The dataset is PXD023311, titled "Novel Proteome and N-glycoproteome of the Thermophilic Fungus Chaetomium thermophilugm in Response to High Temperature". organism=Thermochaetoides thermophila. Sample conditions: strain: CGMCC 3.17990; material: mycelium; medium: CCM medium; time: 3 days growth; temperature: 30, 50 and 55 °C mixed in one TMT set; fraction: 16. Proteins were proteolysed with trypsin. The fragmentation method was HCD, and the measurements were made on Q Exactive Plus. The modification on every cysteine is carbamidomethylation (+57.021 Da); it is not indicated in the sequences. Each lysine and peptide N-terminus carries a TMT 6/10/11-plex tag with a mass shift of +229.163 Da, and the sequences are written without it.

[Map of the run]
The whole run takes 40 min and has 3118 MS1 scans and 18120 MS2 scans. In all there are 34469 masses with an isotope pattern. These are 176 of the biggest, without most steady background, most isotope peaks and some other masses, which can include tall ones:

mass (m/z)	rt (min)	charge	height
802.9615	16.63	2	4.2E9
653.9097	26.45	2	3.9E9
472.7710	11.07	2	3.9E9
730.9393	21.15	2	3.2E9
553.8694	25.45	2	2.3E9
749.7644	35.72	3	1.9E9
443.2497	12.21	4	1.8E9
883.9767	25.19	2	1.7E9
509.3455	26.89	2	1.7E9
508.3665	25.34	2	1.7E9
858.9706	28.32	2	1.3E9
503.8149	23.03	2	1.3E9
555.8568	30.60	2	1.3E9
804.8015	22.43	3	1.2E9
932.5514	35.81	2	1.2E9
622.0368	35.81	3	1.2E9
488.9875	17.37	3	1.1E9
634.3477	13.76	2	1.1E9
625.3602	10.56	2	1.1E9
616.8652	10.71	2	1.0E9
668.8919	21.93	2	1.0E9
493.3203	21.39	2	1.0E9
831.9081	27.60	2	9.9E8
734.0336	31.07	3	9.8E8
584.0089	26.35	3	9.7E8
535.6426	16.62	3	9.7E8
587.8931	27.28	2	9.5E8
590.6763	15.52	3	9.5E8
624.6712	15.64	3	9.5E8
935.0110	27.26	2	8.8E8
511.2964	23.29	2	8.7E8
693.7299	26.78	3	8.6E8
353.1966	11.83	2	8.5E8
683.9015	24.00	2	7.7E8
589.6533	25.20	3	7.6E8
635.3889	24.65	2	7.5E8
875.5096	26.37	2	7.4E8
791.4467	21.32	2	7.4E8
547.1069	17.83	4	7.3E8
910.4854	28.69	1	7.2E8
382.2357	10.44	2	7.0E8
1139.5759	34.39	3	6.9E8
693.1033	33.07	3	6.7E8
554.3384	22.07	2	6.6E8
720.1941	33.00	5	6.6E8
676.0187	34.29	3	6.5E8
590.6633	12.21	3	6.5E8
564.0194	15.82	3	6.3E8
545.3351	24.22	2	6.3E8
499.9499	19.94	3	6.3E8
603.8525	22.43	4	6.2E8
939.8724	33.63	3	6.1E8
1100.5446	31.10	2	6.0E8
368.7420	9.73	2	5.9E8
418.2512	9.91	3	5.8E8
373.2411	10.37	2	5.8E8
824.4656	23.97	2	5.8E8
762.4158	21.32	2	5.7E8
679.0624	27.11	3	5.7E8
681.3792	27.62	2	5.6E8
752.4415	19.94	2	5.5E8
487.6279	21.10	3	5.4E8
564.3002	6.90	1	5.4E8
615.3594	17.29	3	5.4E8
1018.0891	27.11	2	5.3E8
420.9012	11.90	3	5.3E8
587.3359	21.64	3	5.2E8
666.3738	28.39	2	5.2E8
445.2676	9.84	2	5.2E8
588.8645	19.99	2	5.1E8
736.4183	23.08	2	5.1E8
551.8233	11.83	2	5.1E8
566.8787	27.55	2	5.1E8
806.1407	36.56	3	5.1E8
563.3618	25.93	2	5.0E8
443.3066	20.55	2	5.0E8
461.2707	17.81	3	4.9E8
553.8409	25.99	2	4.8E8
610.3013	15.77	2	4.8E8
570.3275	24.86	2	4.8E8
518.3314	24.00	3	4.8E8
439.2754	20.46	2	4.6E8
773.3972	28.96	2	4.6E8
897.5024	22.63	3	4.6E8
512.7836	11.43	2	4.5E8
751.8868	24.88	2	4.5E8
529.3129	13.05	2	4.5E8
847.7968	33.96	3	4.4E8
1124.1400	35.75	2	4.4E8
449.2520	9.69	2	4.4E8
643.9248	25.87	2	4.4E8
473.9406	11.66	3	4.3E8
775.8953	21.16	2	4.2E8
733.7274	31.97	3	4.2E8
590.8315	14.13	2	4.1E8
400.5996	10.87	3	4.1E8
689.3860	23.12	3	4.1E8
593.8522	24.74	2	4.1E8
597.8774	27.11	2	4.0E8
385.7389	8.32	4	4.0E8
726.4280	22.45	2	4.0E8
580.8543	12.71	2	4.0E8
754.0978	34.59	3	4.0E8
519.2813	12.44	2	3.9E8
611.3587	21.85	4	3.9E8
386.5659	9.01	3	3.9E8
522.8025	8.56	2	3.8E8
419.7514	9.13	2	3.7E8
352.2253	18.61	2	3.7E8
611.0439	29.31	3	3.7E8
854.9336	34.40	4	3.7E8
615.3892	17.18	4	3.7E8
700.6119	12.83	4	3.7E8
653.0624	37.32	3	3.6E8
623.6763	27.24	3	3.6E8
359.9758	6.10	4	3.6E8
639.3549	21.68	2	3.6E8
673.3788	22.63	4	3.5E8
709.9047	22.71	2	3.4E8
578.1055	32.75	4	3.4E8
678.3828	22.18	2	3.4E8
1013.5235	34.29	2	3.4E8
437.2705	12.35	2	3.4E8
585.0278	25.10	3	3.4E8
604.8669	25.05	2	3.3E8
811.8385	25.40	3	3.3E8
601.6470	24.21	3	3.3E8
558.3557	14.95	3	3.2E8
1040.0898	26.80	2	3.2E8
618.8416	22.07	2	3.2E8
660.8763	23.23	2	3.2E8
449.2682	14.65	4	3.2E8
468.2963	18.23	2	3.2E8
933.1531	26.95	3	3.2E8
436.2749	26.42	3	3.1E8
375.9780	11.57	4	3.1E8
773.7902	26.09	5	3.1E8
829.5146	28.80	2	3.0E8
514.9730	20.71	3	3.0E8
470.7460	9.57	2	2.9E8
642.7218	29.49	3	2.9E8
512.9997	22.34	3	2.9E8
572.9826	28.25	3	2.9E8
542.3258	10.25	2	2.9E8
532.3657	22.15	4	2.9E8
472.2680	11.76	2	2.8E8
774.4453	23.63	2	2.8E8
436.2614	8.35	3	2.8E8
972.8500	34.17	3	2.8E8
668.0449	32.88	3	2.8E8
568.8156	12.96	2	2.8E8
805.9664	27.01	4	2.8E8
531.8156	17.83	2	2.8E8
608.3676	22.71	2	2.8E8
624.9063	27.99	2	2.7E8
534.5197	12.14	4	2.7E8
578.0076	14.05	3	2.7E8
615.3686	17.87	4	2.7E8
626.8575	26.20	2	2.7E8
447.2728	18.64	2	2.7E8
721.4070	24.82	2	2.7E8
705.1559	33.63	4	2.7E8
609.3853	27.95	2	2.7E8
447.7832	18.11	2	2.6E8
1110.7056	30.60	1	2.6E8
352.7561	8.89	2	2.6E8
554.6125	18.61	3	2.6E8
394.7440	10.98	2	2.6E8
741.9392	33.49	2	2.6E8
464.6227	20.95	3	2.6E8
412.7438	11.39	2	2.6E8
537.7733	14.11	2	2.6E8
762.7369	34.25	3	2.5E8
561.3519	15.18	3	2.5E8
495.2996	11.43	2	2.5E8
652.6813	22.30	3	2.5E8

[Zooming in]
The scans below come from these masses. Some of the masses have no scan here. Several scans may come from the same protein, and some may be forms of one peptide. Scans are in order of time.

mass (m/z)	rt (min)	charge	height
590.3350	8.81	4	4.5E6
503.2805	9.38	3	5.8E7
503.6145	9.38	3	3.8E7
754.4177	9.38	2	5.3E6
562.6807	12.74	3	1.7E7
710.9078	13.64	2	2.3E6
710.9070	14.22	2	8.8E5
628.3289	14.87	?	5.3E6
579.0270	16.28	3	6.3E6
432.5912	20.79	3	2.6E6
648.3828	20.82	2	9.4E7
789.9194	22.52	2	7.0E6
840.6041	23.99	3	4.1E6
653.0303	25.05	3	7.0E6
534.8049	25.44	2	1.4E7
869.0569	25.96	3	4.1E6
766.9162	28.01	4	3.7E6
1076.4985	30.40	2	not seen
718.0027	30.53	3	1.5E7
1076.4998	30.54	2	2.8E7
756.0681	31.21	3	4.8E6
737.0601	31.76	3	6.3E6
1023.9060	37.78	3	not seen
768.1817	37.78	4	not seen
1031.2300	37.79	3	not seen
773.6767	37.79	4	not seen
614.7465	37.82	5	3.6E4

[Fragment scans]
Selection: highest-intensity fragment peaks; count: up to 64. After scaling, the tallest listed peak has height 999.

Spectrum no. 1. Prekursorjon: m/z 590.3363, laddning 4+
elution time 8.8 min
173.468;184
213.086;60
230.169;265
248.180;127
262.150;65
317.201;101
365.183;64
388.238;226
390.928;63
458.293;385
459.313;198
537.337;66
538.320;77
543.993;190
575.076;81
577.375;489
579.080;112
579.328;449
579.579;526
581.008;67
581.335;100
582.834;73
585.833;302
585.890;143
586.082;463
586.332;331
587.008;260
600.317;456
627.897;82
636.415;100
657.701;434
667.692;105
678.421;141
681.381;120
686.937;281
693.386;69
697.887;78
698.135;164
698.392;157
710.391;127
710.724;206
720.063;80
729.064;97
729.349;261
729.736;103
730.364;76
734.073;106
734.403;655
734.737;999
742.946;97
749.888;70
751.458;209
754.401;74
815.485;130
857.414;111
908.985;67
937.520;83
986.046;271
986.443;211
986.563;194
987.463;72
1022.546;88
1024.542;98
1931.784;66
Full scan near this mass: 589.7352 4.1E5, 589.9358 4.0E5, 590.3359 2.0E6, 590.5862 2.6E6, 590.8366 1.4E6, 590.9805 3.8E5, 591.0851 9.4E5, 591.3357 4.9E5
Peak identities:
- y4 2+, 459.313
- y6 2+ +PR, 585.890
- y6 3+, 390.928
- y7 2+ +T, 636.415
- y8 2+ +T, 686.937
- y8 3+, 458.293
- y9 2+ +E, 751.458
- y10 2+ +Q, 815.485
- y10 3+, 543.993
- y11 3+ +E, 587.008
- y12 2+ +D, 937.520
- y13 2+ +P, 986.046
- y13 3+, 657.701
- y14 3+ +A, 681.381
- b1 +S, 317.201
- b2 +A, 388.238
- b4 +PD, 600.317
- b6 +EQ, 857.414
- y6-NH3 2+, 577.375
- y7-NH3 2+, 627.897
- y8-NH3 2+, 678.421
- y9-NH3 2+, 742.946
- p-H2O 4+, 585.833
- p-NH3 4+, 586.082
- PD internal, 213.086
- whole tag, 230.169
- p-NH3 4+ 13C, 586.332
Likeliest peptide: SAPDEQETTPRPSKK
Probability: 99%
From: Mitochondrial import receptor subunit-like protein (CTHT_0062880, G0SE88, Chaetomium thermophilum)

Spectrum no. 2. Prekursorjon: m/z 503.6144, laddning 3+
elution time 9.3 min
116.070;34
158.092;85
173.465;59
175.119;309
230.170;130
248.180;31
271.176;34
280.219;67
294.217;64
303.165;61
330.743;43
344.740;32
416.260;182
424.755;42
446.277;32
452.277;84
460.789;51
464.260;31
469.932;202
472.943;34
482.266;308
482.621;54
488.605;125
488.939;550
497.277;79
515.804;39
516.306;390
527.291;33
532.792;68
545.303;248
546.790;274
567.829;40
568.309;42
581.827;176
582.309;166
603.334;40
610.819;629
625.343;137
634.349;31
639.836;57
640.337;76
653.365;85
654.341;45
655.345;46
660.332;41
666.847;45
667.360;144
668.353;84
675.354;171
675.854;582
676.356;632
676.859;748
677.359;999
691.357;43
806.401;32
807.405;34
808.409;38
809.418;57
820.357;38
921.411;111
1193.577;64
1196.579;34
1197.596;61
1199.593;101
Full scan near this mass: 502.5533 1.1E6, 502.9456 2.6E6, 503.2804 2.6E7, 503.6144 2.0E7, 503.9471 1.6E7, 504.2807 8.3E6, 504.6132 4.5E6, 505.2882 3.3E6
Peak identities:
- y1 +R, 175.119
- y4 +AGL, 416.260
- y5 +E, 545.303
- y6 +D, 660.332
- y7 +C, 820.357
- y8 +T, 921.411
- b1 2+ +K, 294.217
- b2 2+ +T, 344.740
- b3 2+ +C, 424.755
- b4 2+ +D, 482.266
- b5 2+ +E, 546.790
- b6 2+ +A, 582.309
- b7 2+ +G, 610.819
- b8 2+ +L, 667.360
- y1-NH3, 158.092
- y2-NH3, 271.176
- y5-H2O, 527.291
- p-H2O 3+, 497.277
- whole tag, 230.170
Likeliest peptide: KTCDEAGLR with an M+1 precursor
Probability: 99%
From: Adenosine kinase (CTHT_0023100, G0S4P9, Chaetomium thermophilum)

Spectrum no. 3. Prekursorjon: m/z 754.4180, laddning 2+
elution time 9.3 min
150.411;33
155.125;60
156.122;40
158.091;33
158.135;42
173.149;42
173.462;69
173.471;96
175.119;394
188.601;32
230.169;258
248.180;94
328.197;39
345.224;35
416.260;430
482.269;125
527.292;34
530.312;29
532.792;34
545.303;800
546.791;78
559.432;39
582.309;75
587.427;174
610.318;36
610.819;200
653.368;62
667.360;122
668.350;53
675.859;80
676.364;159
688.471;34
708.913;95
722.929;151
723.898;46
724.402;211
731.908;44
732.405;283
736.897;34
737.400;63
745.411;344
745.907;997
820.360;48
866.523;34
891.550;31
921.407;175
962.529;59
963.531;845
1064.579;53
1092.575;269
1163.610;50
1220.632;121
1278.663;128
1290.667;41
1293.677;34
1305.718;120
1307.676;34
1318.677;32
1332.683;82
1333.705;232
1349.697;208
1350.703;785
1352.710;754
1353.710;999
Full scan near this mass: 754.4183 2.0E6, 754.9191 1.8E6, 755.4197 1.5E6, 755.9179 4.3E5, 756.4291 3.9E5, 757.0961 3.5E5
Peak identities:
- y1 +R, 175.119
- y3 +GL, 345.224
- y4 +A, 416.260
- y5 +E, 545.303
- y7 +CD, 820.360
- y8 +T, 921.407
- b1 +K, 587.427
- b2 +T, 688.471
- b4 +CD, 963.531
- b4 2+, 482.269
- b5 +E, 1092.575
- b5 2+, 546.791
- b6 +A, 1163.610
- b6 2+, 582.309
- b7 +G, 1220.632
- b7 2+, 610.819
- b8 +L, 1333.705
- b8 2+, 667.360
- y1-NH3, 158.091
- y3-NH3, 328.197
- y5-H2O, 527.292
- a1, 559.432
- a5, 1064.579
- a8, 1305.718
- p-H2O 2+, 745.411
- p-NH3 2+, 745.907
- whole tag, 230.169
Likeliest peptide: KTCDEAGLR
Probability: 99%
From: Adenosine kinase (CTHT_0023100, G0S4P9, Chaetomium thermophilum)

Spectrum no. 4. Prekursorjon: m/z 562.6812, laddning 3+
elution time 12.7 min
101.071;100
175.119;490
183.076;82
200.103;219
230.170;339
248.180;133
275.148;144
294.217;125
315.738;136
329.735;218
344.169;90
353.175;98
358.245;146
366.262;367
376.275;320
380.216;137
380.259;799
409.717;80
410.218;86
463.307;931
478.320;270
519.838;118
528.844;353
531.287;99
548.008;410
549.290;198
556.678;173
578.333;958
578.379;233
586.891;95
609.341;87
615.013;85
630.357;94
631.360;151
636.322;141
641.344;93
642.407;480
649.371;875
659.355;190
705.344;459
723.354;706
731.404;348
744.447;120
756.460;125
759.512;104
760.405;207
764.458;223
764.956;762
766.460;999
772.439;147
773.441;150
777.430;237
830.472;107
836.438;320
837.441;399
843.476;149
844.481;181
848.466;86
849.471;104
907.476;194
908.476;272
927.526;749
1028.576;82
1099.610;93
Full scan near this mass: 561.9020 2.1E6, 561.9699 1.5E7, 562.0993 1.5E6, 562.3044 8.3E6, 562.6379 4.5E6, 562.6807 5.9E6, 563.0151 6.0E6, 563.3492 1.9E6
Peak identities:
- y1 +R, 175.119
- y4 +QVE, 531.287
- y5 +V, 630.357
- y6 +T, 731.404
- y7 +V, 830.472
- y8 +P, 927.526
- y9 +T, 1028.576
- y10 +A, 1099.610
- b1 2+ +K, 294.217
- b2 2+ +A, 329.735
- b3 +T, 759.512
- b3 2+, 380.259
- b5 2+ +PV, 478.320
- b6 2+ +T, 528.844
- b7 2+ +V, 578.379
- b8 2+ +Q, 642.407
- b10 2+ +VE, 756.460
- b6-H2O 2+, 519.838
- p-H2O 3+, 556.678
- imm Q, 101.071
- whole tag, 230.170
Likeliest peptide: KATPVTVQVER
Probability: 99%
From: Uncharacterized protein (CTHT_0063730, G0SEH1, Chaetomium thermophilum)
Further peaks fit a co-eluting peptide: M(ox)ATSSLAQADSK, charge 3, m/z 561.97; its peaks: y1 376.275, y2 463.307, b3 549.290, y3 578.333, b4 636.322, y4 649.371, b5 723.354, y5 777.430, b6 836.438, y6 848.466, b7 907.476

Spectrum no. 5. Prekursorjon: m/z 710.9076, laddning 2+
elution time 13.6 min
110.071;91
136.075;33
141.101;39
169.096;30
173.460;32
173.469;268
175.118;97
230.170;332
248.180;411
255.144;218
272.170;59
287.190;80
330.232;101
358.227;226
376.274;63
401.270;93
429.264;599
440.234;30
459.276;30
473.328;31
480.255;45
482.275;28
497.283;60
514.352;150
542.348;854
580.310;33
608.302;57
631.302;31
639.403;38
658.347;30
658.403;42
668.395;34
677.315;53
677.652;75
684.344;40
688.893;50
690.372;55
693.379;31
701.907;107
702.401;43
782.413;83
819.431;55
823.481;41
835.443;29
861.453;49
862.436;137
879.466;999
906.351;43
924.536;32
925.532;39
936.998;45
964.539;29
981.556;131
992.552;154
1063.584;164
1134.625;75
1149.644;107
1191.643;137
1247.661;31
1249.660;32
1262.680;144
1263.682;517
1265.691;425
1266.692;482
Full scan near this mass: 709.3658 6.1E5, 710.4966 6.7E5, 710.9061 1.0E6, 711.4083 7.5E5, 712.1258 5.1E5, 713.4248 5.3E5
Peak identities:
- y1 +R, 175.118
- y2 +P, 272.170
- y5 +GPA, 497.283
- y8 +PST, 782.413
- y9 +P, 879.466
- y9 2+, 440.234
- y10 +L, 992.552
- y11 +A, 1063.584
- y12 +A, 1134.625
- b1 +G, 287.190
- b2 +A, 358.227
- b3 +A, 429.264
- b4 +L, 542.348
- b5 +P, 639.403
- b7 +PS, 823.481
- b8 +T, 924.536
- b9 +G, 981.556
- b11 +PA, 1149.644
- y2-NH3, 255.144
- y5-NH3, 480.255
- y6-H2O, 580.310
- y9-H2O, 861.453
- y9-NH3, 862.436
- a2, 330.232
- a3, 401.270
- a4, 514.352
- p-H2O 2+, 701.907
- p-NH3 2+, 702.401
- PA-CO internal, 141.101
- PA internal, 169.096
- whole tag, 230.170
Likeliest peptide: GAALPPSTGPAPR
Probability: 99%
From: Putative microtubule binding protein (CTHT_0022150, G0S410, Chaetomium thermophilum)

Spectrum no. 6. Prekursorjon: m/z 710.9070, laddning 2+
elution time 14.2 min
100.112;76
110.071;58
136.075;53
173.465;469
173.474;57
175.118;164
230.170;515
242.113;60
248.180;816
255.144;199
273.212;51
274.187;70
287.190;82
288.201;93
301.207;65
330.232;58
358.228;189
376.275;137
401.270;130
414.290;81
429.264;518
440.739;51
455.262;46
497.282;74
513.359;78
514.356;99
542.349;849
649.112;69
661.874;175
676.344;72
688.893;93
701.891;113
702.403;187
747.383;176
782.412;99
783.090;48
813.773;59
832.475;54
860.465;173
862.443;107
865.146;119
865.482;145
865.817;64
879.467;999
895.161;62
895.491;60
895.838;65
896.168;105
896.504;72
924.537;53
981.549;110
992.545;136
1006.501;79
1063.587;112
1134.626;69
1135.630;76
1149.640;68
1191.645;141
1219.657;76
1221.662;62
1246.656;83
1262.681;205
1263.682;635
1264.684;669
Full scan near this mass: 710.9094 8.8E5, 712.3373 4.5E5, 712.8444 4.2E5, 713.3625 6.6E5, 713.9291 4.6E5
The same precursor as scan 5. Shared peaks include scan 5's b11, y1, y5, y8, y9, y10, y11 and y12.
Peak identities:
- y1 +R, 175.118
- y5, 497.282
- y8 +PST, 782.412
- y9 +P, 879.467
- y10 +L, 992.545
- y11 +A, 1063.587
- y12 +A, 1134.626
- b1 +G, 287.190
- b2 +A, 358.228
- b3 +A, 429.264
- b4 +L, 542.349
- b8, 924.537
- b9 +G, 981.549
- b11 +PA, 1149.640
- y2-NH3, 255.144
- y9-NH3, 862.443
- a2, 330.232
- a3, 401.270
- a4, 514.356
- whole tag, 230.170
- y12 13C, 1135.630
Likeliest peptide: GAALPPSTGPAPR
Probability: 99%
From: Putative microtubule binding protein (CTHT_0022150, G0S410, Chaetomium thermophilum)

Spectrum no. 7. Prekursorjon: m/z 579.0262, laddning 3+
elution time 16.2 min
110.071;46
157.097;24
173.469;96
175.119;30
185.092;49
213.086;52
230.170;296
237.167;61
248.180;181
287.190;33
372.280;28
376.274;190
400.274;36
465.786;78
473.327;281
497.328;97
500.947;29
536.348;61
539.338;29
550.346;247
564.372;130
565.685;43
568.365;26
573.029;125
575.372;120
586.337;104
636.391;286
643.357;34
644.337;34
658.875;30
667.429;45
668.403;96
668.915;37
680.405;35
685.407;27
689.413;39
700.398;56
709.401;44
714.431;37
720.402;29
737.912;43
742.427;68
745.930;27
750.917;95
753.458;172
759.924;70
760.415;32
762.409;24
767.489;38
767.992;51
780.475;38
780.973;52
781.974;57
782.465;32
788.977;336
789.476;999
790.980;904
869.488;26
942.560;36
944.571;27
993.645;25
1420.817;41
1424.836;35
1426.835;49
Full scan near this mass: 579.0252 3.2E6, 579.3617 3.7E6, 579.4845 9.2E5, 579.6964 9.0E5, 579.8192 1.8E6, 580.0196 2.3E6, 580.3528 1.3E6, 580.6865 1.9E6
Peak identities:
- y1 +K, 376.274
- y2 +Y, 539.338
- y3 +P, 636.391
- y4 +K, 993.645
- y4 2+, 497.328
- y6 2+ +GV, 575.372
- y8 2+ +GE, 668.403
- b1 +G, 287.190
- b2 +I, 400.274
- b4 +GE, 586.337
- b5 +G, 643.357
- b6 +V, 742.427
- b7 2+ +K, 550.346
- b9 2+ +PY, 680.405
- a2, 372.280
- a6, 714.431
- p-H2O 3+, 573.029
- whole tag, 230.170
Likeliest peptide: GIGEGVKPYK
Probability: 99%
From: Complex subunit mu-like protein (CTHT_0045100, G0S9A2, Chaetomium thermophilum)

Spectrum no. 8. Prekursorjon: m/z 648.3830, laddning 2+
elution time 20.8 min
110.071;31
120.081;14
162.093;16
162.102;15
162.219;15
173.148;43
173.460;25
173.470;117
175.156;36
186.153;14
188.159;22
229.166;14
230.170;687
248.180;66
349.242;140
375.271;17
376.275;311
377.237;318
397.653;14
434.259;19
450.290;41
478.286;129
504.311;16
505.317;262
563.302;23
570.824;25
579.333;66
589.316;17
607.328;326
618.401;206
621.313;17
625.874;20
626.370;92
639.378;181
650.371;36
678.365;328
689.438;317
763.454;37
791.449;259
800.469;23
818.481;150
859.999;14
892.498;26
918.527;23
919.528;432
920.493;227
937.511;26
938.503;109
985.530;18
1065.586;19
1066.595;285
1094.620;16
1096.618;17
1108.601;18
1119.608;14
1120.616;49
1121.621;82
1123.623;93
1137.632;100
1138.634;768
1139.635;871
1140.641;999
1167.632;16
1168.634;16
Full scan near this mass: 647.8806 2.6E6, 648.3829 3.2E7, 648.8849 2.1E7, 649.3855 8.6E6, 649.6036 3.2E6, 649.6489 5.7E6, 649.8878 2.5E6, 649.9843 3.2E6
Peak identities:
- y1 +K, 376.275
- y2 +E, 505.317
- y3 +I, 618.401
- y4 +A, 689.438
- y5 +E, 818.481
- y6 +T, 919.528
- b1 +F, 377.237
- b2 +T, 478.286
- b3 +E, 607.328
- b4 +A, 678.365
- b5 +I, 791.449
- b6 +E, 920.493
- y5-H2O, 800.469
- b3-H2O, 589.316
- a1, 349.242
- a2, 450.290
- a3, 579.333
- a4, 650.371
- a5, 763.454
- a6, 892.498
- p-H2O 2+, 639.378
- imm F, 120.081
- whole tag, 230.170
Likeliest peptide: FTEAIEK
Probability: 99%
From: Mitochondrial import receptor subunit-like protein (CTHT_0062880, G0SE88, Chaetomium thermophilum)

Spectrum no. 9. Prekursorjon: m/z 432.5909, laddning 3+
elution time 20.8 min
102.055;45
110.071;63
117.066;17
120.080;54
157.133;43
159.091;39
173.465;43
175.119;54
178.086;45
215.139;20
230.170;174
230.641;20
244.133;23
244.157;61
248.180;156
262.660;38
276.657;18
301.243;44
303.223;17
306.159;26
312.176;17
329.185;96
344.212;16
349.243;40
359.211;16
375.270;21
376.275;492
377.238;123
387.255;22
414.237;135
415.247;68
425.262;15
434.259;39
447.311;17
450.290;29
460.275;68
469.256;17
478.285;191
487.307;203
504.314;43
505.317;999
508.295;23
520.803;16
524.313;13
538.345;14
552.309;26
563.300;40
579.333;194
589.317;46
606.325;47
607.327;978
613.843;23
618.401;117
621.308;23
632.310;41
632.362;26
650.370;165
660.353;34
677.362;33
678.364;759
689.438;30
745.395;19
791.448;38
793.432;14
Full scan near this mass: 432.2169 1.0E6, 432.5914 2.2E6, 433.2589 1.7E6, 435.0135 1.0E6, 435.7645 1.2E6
The same neutral mass as scan 8, at another charge and at about the same time. Shared peaks include that scan's b2, b3, b4, b5, y1, y2, y3 and y4.
Peak identities:
- y1 +K, 376.275
- y2 +E, 505.317
- y3 +I, 618.401
- y4 +A, 689.438
- b1 +F, 377.238
- b2 +T, 478.285
- b3 +E, 607.327
- b4 +A, 678.364
- b5 +I, 791.448
- y2-H2O, 487.307
- y2-H2O 2+, 244.157
- b3-H2O, 589.317
- b4-H2O, 660.353
- a1, 349.243
- a2, 450.290
- a3, 579.333
- a4, 650.370
- imm E, 102.055
- imm F, 120.080
- whole tag, 230.170
Likeliest peptide: FTEAIEK
Probability: 99%
From: Mitochondrial import receptor subunit-like protein (CTHT_0062880, G0SE88, Chaetomium thermophilum)

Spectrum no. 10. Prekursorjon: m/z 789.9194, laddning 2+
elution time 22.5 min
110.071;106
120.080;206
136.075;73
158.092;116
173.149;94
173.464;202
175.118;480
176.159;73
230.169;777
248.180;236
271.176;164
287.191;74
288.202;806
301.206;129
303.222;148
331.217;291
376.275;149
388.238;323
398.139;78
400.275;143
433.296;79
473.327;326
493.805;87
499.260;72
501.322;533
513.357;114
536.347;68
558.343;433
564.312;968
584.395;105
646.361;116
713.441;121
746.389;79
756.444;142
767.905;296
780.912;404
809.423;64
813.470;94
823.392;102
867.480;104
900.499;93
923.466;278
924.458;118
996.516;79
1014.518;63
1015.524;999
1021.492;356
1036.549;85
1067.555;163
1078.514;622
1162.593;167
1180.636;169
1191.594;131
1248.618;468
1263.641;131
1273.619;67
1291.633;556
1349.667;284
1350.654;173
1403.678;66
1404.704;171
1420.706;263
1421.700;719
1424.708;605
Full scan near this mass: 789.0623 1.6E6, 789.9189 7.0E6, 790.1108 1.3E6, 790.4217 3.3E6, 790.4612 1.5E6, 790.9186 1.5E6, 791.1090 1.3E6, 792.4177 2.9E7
Peak identities:
- y1 +R, 175.118
- y2 +L, 288.202
- y4 +FE, 564.312
- y7 +GSD, 823.392
- y9 +PT, 1021.492
- y10 +G, 1078.514
- y11 +L, 1191.594
- y12 +G, 1248.618
- b1 +T, 331.217
- b2 +G, 388.238
- b3 +L, 501.322
- b4 +G, 558.343
- b6 +PT, 756.444
- b7 +G, 813.470
- b8 +S, 900.499
- b9 +D, 1015.524
- b10 +F, 1162.593
- b11 +E, 1291.633
- y1-NH3, 158.092
- y2-NH3, 271.176
- b11-H2O, 1273.619
- a1, 303.222
- a3, 473.327
- a11, 1263.641
- p-H2O 2+, 780.912
- imm F, 120.080
- whole tag, 230.169
Likeliest peptide: TGLGPTGSDFELR
Probability: 99%
From: Complex subunit mu-like protein (CTHT_0045100, G0S9A2, Chaetomium thermophilum)

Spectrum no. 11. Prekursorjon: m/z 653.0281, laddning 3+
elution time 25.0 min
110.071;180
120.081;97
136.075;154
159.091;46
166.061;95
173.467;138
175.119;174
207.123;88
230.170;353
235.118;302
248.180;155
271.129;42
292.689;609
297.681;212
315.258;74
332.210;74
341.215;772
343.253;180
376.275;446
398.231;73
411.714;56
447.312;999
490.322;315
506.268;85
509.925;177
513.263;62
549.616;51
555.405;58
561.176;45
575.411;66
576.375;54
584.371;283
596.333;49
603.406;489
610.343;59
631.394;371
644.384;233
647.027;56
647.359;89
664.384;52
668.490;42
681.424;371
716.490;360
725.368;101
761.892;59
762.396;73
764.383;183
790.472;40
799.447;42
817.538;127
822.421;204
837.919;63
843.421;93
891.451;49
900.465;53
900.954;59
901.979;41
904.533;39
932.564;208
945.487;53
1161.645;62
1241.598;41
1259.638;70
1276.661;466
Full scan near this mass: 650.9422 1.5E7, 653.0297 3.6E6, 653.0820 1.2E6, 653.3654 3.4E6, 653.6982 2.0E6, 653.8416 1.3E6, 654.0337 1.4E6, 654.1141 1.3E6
Peak identities:
- y1 +K, 376.275
- y2 +A, 447.312
- y3 +H, 584.371
- y3 2+, 292.689
- y4 +P, 681.424
- y4 2+, 341.215
- y7 2+ +NDD, 513.263
- y9 +TD, 1241.598
- b1 +L, 343.253
- b2 +F, 490.322
- b3 +I, 603.406
- b4 +I, 716.490
- b5 +T, 817.538
- b6 +D, 932.564
- b9 +NDD, 1276.661
- b9-NH3, 1259.638
- a1, 315.258
- a3, 575.411
- p-H2O 3+, 647.027
- p-NH3 3+, 647.359
- PH-CO internal, 207.123
- PH internal, 235.118
- imm H, 110.071
- imm F, 120.081
- whole tag, 230.170
Likeliest peptide: LFIITDNDDPHAK
Probability: 99%
From: ATP-dependent DNA helicase II subunit 1 (CTHT_0032510, G0S575, Chaetomium thermophilum)

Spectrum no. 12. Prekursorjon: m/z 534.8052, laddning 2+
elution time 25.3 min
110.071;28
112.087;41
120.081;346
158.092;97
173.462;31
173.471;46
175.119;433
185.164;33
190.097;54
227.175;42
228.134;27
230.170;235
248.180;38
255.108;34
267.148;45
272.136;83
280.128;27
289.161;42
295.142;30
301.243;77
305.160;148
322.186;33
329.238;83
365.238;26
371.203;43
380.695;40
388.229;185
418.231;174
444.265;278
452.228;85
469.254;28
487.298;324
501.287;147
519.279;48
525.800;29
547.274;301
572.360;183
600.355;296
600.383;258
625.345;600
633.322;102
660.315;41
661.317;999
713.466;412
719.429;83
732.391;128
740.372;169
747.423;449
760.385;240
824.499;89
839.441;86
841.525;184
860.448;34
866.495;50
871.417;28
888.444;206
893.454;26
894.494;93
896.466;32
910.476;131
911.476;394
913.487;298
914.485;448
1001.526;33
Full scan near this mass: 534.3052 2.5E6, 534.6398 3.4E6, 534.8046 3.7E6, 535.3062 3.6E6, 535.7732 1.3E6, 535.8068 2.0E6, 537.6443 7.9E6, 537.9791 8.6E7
Peak identities:
- y1 +R, 175.119
- y2 +F, 322.186
- y3 +F, 469.254
- y5 +GV, 625.345
- y6 +D, 740.372
- b1 +V, 329.238
- b2 +D, 444.265
- b3 +G, 501.287
- b4 +V, 600.355
- b5 +F, 747.423
- b6 +F, 894.494
- y1-NH3, 158.092
- y2-NH3, 305.160
- y3-NH3, 452.228
- a1, 301.243
- a4, 572.360
- a5, 719.429
- a6, 866.495
- p-H2O 2+, 525.800
- imm R-NH3, 112.087
- imm F, 120.081
- whole tag, 230.170
Likeliest peptide: VDGVFFR
Probability: 99%
From: Uncharacterized protein (CTHT_0063730, G0SEH1, Chaetomium thermophilum)

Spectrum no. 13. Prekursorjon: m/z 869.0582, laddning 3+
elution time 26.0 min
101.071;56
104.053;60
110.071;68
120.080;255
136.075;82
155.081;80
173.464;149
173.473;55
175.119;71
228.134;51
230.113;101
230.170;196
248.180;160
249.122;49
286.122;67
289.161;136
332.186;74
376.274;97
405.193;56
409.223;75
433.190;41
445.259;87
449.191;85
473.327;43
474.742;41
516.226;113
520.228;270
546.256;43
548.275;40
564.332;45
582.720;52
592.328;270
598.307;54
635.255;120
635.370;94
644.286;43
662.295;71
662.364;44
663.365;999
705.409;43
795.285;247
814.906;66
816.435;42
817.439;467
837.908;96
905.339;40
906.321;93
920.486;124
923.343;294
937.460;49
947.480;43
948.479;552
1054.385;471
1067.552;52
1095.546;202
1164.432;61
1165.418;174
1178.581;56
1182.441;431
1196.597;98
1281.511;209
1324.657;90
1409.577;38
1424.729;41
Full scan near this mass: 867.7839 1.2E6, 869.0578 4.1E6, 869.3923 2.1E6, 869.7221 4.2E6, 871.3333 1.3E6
Peak identities:
- y1 +R, 175.119
- y3 +GG, 289.161
- y4 +C, 449.191
- y5 +A, 520.228
- y6 +D, 635.255
- y7 +C, 795.285
- y8 +Q, 923.343
- y9 +M, 1054.385
- y10 +Q, 1182.441
- y11 +V, 1281.511
- y12 +Q, 1409.577
- b2 +SQ, 445.259
- b3 +F, 592.328
- b4 +A, 663.365
- b6 +PG, 817.439
- b7 +M, 948.479
- b8 +F, 1095.546
- b9 +T, 1196.597
- b10 +Q, 1324.657
- y8-H2O, 905.339
- y8-NH3, 906.321
- y10-H2O, 1164.432
- y10-NH3, 1165.418
- y10-H2O 2+, 582.720
- b9-H2O, 1178.581
- a3, 564.332
- a4, 635.370
- a7, 920.486
- a8, 1067.552
- PG internal, 155.081
- QV internal, 228.134
- TQ internal, 230.113
- FT internal, 249.122
- PGM internal, 286.122
- PGMF internal, 433.190
- PGMFTQ internal, 662.295
- imm Q, 101.071
- imm M, 104.053
- imm F, 120.080
- whole tag, 230.170
Likeliest peptide: SQFAPGMFTQVQMQCDACGGR
Probability: 99%
From: Uncharacterized protein (CTHT_0063730, G0SEH1, Chaetomium thermophilum)

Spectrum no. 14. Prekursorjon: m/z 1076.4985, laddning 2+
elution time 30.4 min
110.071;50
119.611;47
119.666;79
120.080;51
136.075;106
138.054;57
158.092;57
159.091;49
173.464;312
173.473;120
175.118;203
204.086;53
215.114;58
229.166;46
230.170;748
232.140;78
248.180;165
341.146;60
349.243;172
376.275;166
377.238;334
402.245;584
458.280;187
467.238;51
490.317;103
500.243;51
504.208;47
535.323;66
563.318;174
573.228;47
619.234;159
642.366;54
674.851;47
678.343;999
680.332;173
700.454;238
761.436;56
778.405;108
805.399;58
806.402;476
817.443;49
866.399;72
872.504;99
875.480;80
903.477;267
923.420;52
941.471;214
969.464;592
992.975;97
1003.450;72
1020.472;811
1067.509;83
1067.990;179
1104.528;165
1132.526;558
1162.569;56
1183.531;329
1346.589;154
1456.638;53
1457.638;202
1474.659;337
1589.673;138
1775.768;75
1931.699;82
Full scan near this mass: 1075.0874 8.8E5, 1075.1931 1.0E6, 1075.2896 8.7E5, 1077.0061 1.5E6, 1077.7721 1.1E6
Peak identities:
- y1 +R, 175.118
- y2 +G, 232.140
- y4 +AV, 402.245
- y6 +YD, 680.332
- y8 +GE, 866.399
- y9 +G, 923.420
- y10 +P, 1020.472
- y11 +Y, 1183.531
- y12 +Y, 1346.589
- y13 +Q, 1474.659
- y14 +D, 1589.673
- y15 +W, 1775.768
- b1 +F, 377.238
- b2 +W, 563.318
- b3 +D, 678.343
- b4 +Q, 806.402
- b5 +Y, 969.464
- b6 +Y, 1132.526
- y1-NH3, 158.092
- y2-NH3, 215.114
- y5-NH3, 500.243
- y10-NH3, 1003.450
- y13-H2O, 1456.638
- y13-NH3, 1457.638
- a1, 349.243
- a2, 535.323
- a4, 778.405
- a5, 941.471
- a6, 1104.528
- p-NH3 2+, 1067.990
- PGGE internal, 341.146
- PGGEY internal, 504.208
- PGGEYD internal, 619.234
- imm F, 120.080
- imm Y, 136.075
- imm W, 159.091
- whole tag, 230.170
Likeliest peptide: FWDQYYPGGEYDAVGR
Probability: 99%
From: Putative microtubule binding protein (CTHT_0022150, G0S410, Chaetomium thermophilum)
Further peaks fit a co-eluting peptide: LDPSFNPPNWPADSDGSSAGIGDPINK, charge 3, m/z 1076.20; its peaks: y1 376.275, b2 458.280, y2 490.317, b4 642.366, y4 700.454, y6 872.504, b6 903.477

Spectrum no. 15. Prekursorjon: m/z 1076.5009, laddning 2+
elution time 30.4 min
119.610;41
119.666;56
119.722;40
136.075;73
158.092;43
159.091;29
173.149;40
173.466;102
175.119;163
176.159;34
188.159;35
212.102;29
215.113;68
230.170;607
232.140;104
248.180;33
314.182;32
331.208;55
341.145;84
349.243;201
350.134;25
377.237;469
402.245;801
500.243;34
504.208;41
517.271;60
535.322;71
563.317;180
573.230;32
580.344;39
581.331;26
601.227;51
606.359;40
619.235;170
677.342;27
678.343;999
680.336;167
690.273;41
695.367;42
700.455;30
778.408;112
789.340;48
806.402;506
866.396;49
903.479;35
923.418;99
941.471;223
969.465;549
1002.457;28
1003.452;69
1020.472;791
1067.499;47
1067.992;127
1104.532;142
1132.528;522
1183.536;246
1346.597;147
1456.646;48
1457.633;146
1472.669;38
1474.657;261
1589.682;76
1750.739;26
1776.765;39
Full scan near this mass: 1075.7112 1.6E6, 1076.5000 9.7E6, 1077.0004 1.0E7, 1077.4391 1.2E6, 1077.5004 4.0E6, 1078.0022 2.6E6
The same precursor as scan 14 and at about the same time. Shared peaks include scan 14's y6, y8, y9, y10, y11, y12, y13 and y14.
Peak identities:
- y1 +R, 175.119
- y2 +G, 232.140
- y3 +V, 331.208
- y4 +A, 402.245
- y5 +D, 517.271
- y6 +Y, 680.336
- y8 +GE, 866.396
- y9 +G, 923.418
- y10 +P, 1020.472
- y11 +Y, 1183.536
- y12 +Y, 1346.597
- y13 +Q, 1474.657
- y14 +D, 1589.682
- b1 +F, 377.237
- b2 +W, 563.317
- b3 +D, 678.343
- b4 +Q, 806.402
- b5 +Y, 969.465
- b6 +Y, 1132.528
- b10, 1472.669
- b12 +YD, 1750.739
- y1-NH3, 158.092
- y2-NH3, 215.113
- y3-NH3, 314.182
- y5-NH3, 500.243
- y10-H2O, 1002.457
- y10-NH3, 1003.452
- y13-H2O, 1456.646
- y13-NH3, 1457.633
- a1, 349.243
- a2, 535.322
- a4, 778.408
- a5, 941.471
- a6, 1104.532
- p-H2O 2+, 1067.499
- p-NH3 2+, 1067.992
- PGG internal, 212.102
- PGGE internal, 341.145
- GEY internal, 350.134
- PGGEY internal, 504.208
- PGGEYD internal, 619.235
- imm Y, 136.075
- imm W, 159.091
- whole tag, 230.170
Likeliest peptide: FWDQYYPGGEYDAVGR
Probability: 99%
From: Putative microtubule binding protein (CTHT_0022150, G0S410, Chaetomium thermophilum)

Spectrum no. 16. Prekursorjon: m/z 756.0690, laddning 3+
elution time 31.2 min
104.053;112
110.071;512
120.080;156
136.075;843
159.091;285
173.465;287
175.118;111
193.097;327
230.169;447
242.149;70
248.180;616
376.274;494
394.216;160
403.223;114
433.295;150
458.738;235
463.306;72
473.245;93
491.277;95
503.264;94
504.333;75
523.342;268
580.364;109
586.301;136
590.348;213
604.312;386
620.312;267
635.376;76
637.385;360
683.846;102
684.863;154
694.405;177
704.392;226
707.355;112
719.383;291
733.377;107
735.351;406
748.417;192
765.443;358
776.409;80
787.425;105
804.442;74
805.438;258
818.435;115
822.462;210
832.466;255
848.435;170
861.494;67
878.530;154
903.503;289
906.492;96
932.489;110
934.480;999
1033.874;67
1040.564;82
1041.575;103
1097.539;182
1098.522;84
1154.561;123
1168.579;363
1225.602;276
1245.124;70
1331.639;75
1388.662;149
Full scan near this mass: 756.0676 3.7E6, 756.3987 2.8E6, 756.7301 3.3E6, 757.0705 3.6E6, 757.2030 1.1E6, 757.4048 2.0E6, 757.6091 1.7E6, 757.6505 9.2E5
Peak identities: -
Likeliest peptide: no confident match

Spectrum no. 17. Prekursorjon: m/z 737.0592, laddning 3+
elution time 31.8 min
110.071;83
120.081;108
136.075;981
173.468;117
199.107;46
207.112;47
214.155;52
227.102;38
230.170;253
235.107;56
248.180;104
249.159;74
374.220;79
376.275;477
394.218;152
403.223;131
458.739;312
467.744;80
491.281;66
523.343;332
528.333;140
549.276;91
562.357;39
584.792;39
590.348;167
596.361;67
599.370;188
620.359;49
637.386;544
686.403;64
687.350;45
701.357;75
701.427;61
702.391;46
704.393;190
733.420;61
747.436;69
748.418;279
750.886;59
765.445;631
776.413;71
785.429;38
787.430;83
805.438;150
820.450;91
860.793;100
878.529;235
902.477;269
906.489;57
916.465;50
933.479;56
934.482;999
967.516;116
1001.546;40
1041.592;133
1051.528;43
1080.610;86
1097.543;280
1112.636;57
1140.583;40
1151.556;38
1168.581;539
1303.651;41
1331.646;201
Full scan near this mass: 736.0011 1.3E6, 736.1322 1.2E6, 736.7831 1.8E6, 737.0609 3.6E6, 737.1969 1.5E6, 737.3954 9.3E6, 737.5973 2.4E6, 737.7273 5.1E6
Peak identities:
- y1 +K, 376.275
- y2 +F, 523.343
- y3 +N, 637.386
- y4 +Q, 765.445
- y5 +I, 878.529
- y6 +Y, 1041.592
- y7 +A, 1112.636
- b2 +FN, 491.281
- b3 +V, 590.348
- b4 +N, 704.393
- b5 +T, 805.438
- b6 +E, 934.482
- b7 +Y, 1097.543
- b8 +A, 1168.581
- b9 +Y, 1331.646
- y3-NH3, 620.359
- y4-H2O, 747.436
- y4-NH3, 748.418
- b5-H2O, 787.430
- b6-H2O, 916.465
- b8-NH3, 1151.556
- a3, 562.357
- a6, 906.489
- a8, 1140.583
- a9, 1303.651
- YA-CO internal, 207.112
- YA internal, 235.107
- imm F, 120.081
- imm Y, 136.075
- whole tag, 230.170
Likeliest peptide: FNVNTEYAYIQNFK
Probability: 99%
From: Putative microtubule binding protein (CTHT_0022150, G0S410, Chaetomium thermophilum)

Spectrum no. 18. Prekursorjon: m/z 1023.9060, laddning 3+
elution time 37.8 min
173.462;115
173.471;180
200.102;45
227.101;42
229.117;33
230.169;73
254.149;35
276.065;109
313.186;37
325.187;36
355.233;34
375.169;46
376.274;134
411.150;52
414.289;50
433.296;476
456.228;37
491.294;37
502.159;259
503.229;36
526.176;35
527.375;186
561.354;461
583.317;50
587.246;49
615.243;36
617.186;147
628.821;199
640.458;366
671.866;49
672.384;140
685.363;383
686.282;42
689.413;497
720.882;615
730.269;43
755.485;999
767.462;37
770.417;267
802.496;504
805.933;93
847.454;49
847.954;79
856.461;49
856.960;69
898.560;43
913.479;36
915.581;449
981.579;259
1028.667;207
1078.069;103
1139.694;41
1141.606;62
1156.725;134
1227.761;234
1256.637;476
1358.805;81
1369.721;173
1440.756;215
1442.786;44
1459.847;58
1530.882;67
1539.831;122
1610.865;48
Peak identities:
- y1 +K, 376.274
- y2 +G, 433.296
- y3 +Q, 561.354
- y4 +Q, 689.413
- y5 +L, 802.496
- y6 +L, 915.581
- y7 +L, 1028.667
- y8 +Q, 1156.725
- y9 +A, 1227.761
- y10 +M, 1358.805
- y11 +T, 1459.847
- y12 +A, 1530.882
- b2 +AL, 414.289
- b3 +I, 527.375
- b4 +I, 640.458
- b5 +D, 755.485
- b7 +PE, 981.579
- b8 +C, 1141.606
- b9 +D, 1256.637
- b10 +I, 1369.721
- b11 +A, 1440.756
- b12 +V, 1539.831
- b13 +A, 1610.865
- y4-NH3, 672.384
- y6-NH3, 898.560
- y8-NH3, 1139.694
- AQ internal, 200.102
- PE internal, 227.101
- ID internal, 229.117
- CD internal, 276.065
- AQL internal, 313.186
- QLL internal, 355.233
- ATMA internal, 375.169
- DPEC internal, 502.159
- PECDI internal, 615.243
- PECDIA internal, 686.282
- whole tag, 230.169
Likeliest peptide: ALIIDPECDIAVATMAQLLLQQGK
Probability: 99%
From: Mitochondrial import receptor subunit-like protein (CTHT_0062880, G0SE88, Chaetomium thermophilum)

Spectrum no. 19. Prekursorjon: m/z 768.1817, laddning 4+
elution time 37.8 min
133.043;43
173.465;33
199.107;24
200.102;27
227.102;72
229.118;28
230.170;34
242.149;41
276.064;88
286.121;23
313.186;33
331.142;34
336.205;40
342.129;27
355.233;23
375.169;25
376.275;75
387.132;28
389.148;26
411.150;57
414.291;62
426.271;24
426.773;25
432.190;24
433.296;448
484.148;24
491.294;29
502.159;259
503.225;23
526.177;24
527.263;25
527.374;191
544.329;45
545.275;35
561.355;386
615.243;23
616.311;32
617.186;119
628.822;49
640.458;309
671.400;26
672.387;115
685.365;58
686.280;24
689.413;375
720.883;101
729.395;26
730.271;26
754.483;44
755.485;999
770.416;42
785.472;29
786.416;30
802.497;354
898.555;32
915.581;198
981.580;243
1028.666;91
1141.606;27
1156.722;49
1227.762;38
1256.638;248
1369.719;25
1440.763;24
Same neutral mass as scan 18, at another charge and at about the same time. Shared peaks include scan 18's y2, y3, y4, y5, y6, y7, y8 and y9.
Peak identities:
- y1 +K, 376.275
- y2 +G, 433.296
- y3 +Q, 561.355
- y4 +Q, 689.413
- y5 +L, 802.497
- y6 +L, 915.581
- y7 +L, 1028.666
- y8 +Q, 1156.722
- y9 +A, 1227.762
- b2 +AL, 414.291
- b3 +I, 527.374
- b4 +I, 640.458
- b5 +D, 755.485
- b7 +PE, 981.580
- b8 +C, 1141.606
- b9 +D, 1256.638
- b10 +I, 1369.719
- b11 +A, 1440.763
- y3-NH3, 544.329
- y4-H2O, 671.400
- y4-NH3, 672.387
- y5-NH3, 785.472
- y6-NH3, 898.555
- PE-CO internal, 199.107
- AQ internal, 200.102
- PE internal, 227.102
- ID internal, 229.118
- QL internal, 242.149
- CD internal, 276.064
- AQL internal, 313.186
- MAQ internal, 331.142
- DPE internal, 342.129
- QLL internal, 355.233
- ATMA internal, 375.169
- PEC internal, 387.132
- CDI internal, 389.148
- AQLL internal, 426.271
- TMAQ internal, 432.190
- DPEC internal, 502.159
- PECDI internal, 615.243
- PECDIA internal, 686.280
- imm C(cam), 133.043
- whole tag, 230.170
Likeliest peptide: ALIIDPECDIAVATMAQLLLQQGK
Probability: 99%
From: Mitochondrial import receptor subunit-like protein (CTHT_0062880, G0SE88, Chaetomium thermophilum)

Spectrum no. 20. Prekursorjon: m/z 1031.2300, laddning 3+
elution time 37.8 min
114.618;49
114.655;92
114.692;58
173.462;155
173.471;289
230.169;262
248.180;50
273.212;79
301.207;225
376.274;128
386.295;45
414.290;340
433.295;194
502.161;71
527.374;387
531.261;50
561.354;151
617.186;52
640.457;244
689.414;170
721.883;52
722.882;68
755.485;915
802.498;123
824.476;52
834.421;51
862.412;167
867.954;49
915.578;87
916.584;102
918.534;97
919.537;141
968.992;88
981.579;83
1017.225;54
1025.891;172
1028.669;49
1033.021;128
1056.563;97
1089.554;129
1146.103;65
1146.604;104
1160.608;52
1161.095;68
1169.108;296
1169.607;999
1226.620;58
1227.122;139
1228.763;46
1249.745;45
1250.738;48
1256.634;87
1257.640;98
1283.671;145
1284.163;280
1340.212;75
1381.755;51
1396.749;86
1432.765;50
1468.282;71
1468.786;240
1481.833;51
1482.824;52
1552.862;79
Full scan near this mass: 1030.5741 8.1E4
Peak identities: -
Likeliest peptide: none found

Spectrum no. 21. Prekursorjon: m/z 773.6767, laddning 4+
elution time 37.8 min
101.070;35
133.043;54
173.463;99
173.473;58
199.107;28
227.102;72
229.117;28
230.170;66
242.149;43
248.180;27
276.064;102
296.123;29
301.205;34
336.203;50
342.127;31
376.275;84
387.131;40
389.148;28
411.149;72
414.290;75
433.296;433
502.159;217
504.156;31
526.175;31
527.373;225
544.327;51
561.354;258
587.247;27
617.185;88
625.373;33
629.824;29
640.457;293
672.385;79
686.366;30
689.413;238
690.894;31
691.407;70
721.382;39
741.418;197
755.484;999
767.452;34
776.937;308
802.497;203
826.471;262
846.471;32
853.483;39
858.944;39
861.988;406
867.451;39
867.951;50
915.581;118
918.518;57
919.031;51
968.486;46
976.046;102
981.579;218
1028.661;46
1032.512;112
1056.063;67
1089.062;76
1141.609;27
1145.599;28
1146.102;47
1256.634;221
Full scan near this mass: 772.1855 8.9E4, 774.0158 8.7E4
Peak identities: -
Likeliest peptide: no reliable match

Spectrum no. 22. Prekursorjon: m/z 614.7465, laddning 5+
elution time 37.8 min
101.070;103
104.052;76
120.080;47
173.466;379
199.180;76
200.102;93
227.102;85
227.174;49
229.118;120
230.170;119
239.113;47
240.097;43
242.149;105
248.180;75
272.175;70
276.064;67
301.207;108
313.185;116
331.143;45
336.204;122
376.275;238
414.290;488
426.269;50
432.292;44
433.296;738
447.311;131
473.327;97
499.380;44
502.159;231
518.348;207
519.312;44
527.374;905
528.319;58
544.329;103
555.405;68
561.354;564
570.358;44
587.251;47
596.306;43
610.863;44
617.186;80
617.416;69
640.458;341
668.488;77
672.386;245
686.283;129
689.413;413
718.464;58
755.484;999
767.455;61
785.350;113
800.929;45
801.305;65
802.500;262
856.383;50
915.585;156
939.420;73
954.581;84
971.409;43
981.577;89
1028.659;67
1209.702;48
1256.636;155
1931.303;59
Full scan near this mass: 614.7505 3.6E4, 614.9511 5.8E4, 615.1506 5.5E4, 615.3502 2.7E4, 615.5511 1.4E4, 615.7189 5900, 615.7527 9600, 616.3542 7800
Same neutral mass as scan 18, at another charge and at about the same time. The peaks in common include scan 18's b9, y1, y2, y3, y4, y5, y6 and y7.
Peak identities:
- y1 +K, 376.275
- y2 +G, 433.296
- y3 +Q, 561.354
- y4 +Q, 689.413
- y5 +L, 802.500
- y6 +L, 915.585
- y7 +L, 1028.659
- b1 +A, 301.207
- b2 +L, 414.290
- b3 +I, 527.374
- b4 +I, 640.458
- b5 +D, 755.484
- b7 +PE, 981.577
- b9 +CD, 1256.636
- y3-NH3, 544.329
- y4-NH3, 672.386
- a3, 499.380
- LI-CO internal, 199.180
- AQ internal, 200.102
- PE internal, 227.102
- LI internal, 227.174
- ID internal, 229.118
- QL internal, 242.149
- CD internal, 276.064
- AQL internal, 313.185
- MAQ internal, 331.143
- AQLL internal, 426.269
- DPEC internal, 502.159
- PECDIA internal, 686.283
- imm Q, 101.070
- imm M, 104.052
- whole tag, 230.170
Likeliest peptide: ALIIDPECDIAVATMAQLLLQQGK
Probability: 99%
From: Mitochondrial import receptor subunit-like protein (CTHT_0062880, G0SE88, Chaetomium thermophilum)

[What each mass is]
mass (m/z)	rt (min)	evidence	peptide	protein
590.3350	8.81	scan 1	SAPDEQETTPRPSKK	Mitochondrial import receptor subunit-like protein (G0SE88)
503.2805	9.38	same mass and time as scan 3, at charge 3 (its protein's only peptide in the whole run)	KTCDEAGLR	Adenosine kinase (G0S4P9) (rests on one peptide)
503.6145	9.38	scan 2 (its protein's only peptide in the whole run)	KTCDEAGLR with an M+1 precursor	Adenosine kinase (G0S4P9) (rests on one peptide)
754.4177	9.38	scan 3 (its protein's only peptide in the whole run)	KTCDEAGLR	Adenosine kinase (G0S4P9) (rests on one peptide)
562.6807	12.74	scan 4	KATPVTVQVER	Uncharacterized protein (G0SEH1)
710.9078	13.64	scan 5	GAALPPSTGPAPR	Putative microtubule binding protein (G0S410)
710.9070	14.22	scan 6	GAALPPSTGPAPR	Putative microtubule binding protein (G0S410)
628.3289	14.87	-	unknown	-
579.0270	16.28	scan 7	GIGEGVKPYK	Complex subunit mu-like protein (G0S9A2)
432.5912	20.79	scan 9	FTEAIEK	Mitochondrial import receptor subunit-like protein (G0SE88)
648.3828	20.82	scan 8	FTEAIEK	Mitochondrial import receptor subunit-like protein (G0SE88)
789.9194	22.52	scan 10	TGLGPTGSDFELR	Complex subunit mu-like protein (G0S9A2)
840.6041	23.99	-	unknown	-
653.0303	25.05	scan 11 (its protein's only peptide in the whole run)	LFIITDNDDPHAK	ATP-dependent DNA helicase II subunit 1 (G0S575) (rests on one peptide)
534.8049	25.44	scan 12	VDGVFFR	Uncharacterized protein (G0SEH1)
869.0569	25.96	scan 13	SQFAPGMFTQVQMQCDACGGR	Uncharacterized protein (G0SEH1)
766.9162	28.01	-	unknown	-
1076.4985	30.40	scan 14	FWDQYYPGGEYDAVGR	Putative microtubule binding protein (G0S410)
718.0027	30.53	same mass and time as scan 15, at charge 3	FWDQYYPGGEYDAVGR	Putative microtubule binding protein (G0S410)
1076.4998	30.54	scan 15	FWDQYYPGGEYDAVGR	Putative microtubule binding protein (G0S410)
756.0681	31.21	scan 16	unknown	-
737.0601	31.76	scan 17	FNVNTEYAYIQNFK	Putative microtubule binding protein (G0S410)
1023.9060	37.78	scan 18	ALIIDPECDIAVATMAQLLLQQGK	Mitochondrial import receptor subunit-like protein (G0SE88)
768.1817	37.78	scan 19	ALIIDPECDIAVATMAQLLLQQGK	Mitochondrial import receptor subunit-like protein (G0SE88)
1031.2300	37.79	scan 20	unknown	-
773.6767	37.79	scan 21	unknown	-
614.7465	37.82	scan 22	ALIIDPECDIAVATMAQLLLQQGK	Mitochondrial import receptor subunit-like protein (G0SE88)

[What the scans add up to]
- Scans 1, 8, 9, 18, 19 and 22: 3 peptides of Mitochondrial import receptor subunit-like protein (CTHT_0062880, G0SE88, Chaetomium thermophilum). These scans cover residues 59-73, 487-493 and 538-561 of its 617 residues.
- Scans 4, 12 and 13: 3 peptides of Uncharacterized protein (CTHT_0063730, G0SEH1, Chaetomium thermophilum). These scans cover residues 188-208, 227-237 and 283-289 of its 422 residues.
- Scans 5, 6, 14, 15 and 17: 3 peptides of Putative microtubule binding protein (CTHT_0022150, G0S410, Chaetomium thermophilum). These scans cover residues 50-63, 101-116 and 119-131 of its 255 residues.
- Scans 7 and 10: 2 peptides of Complex subunit mu-like protein (CTHT_0045100, G0S9A2, Chaetomium thermophilum). These scans cover residues 310-322 and 527-536 of its 552 residues.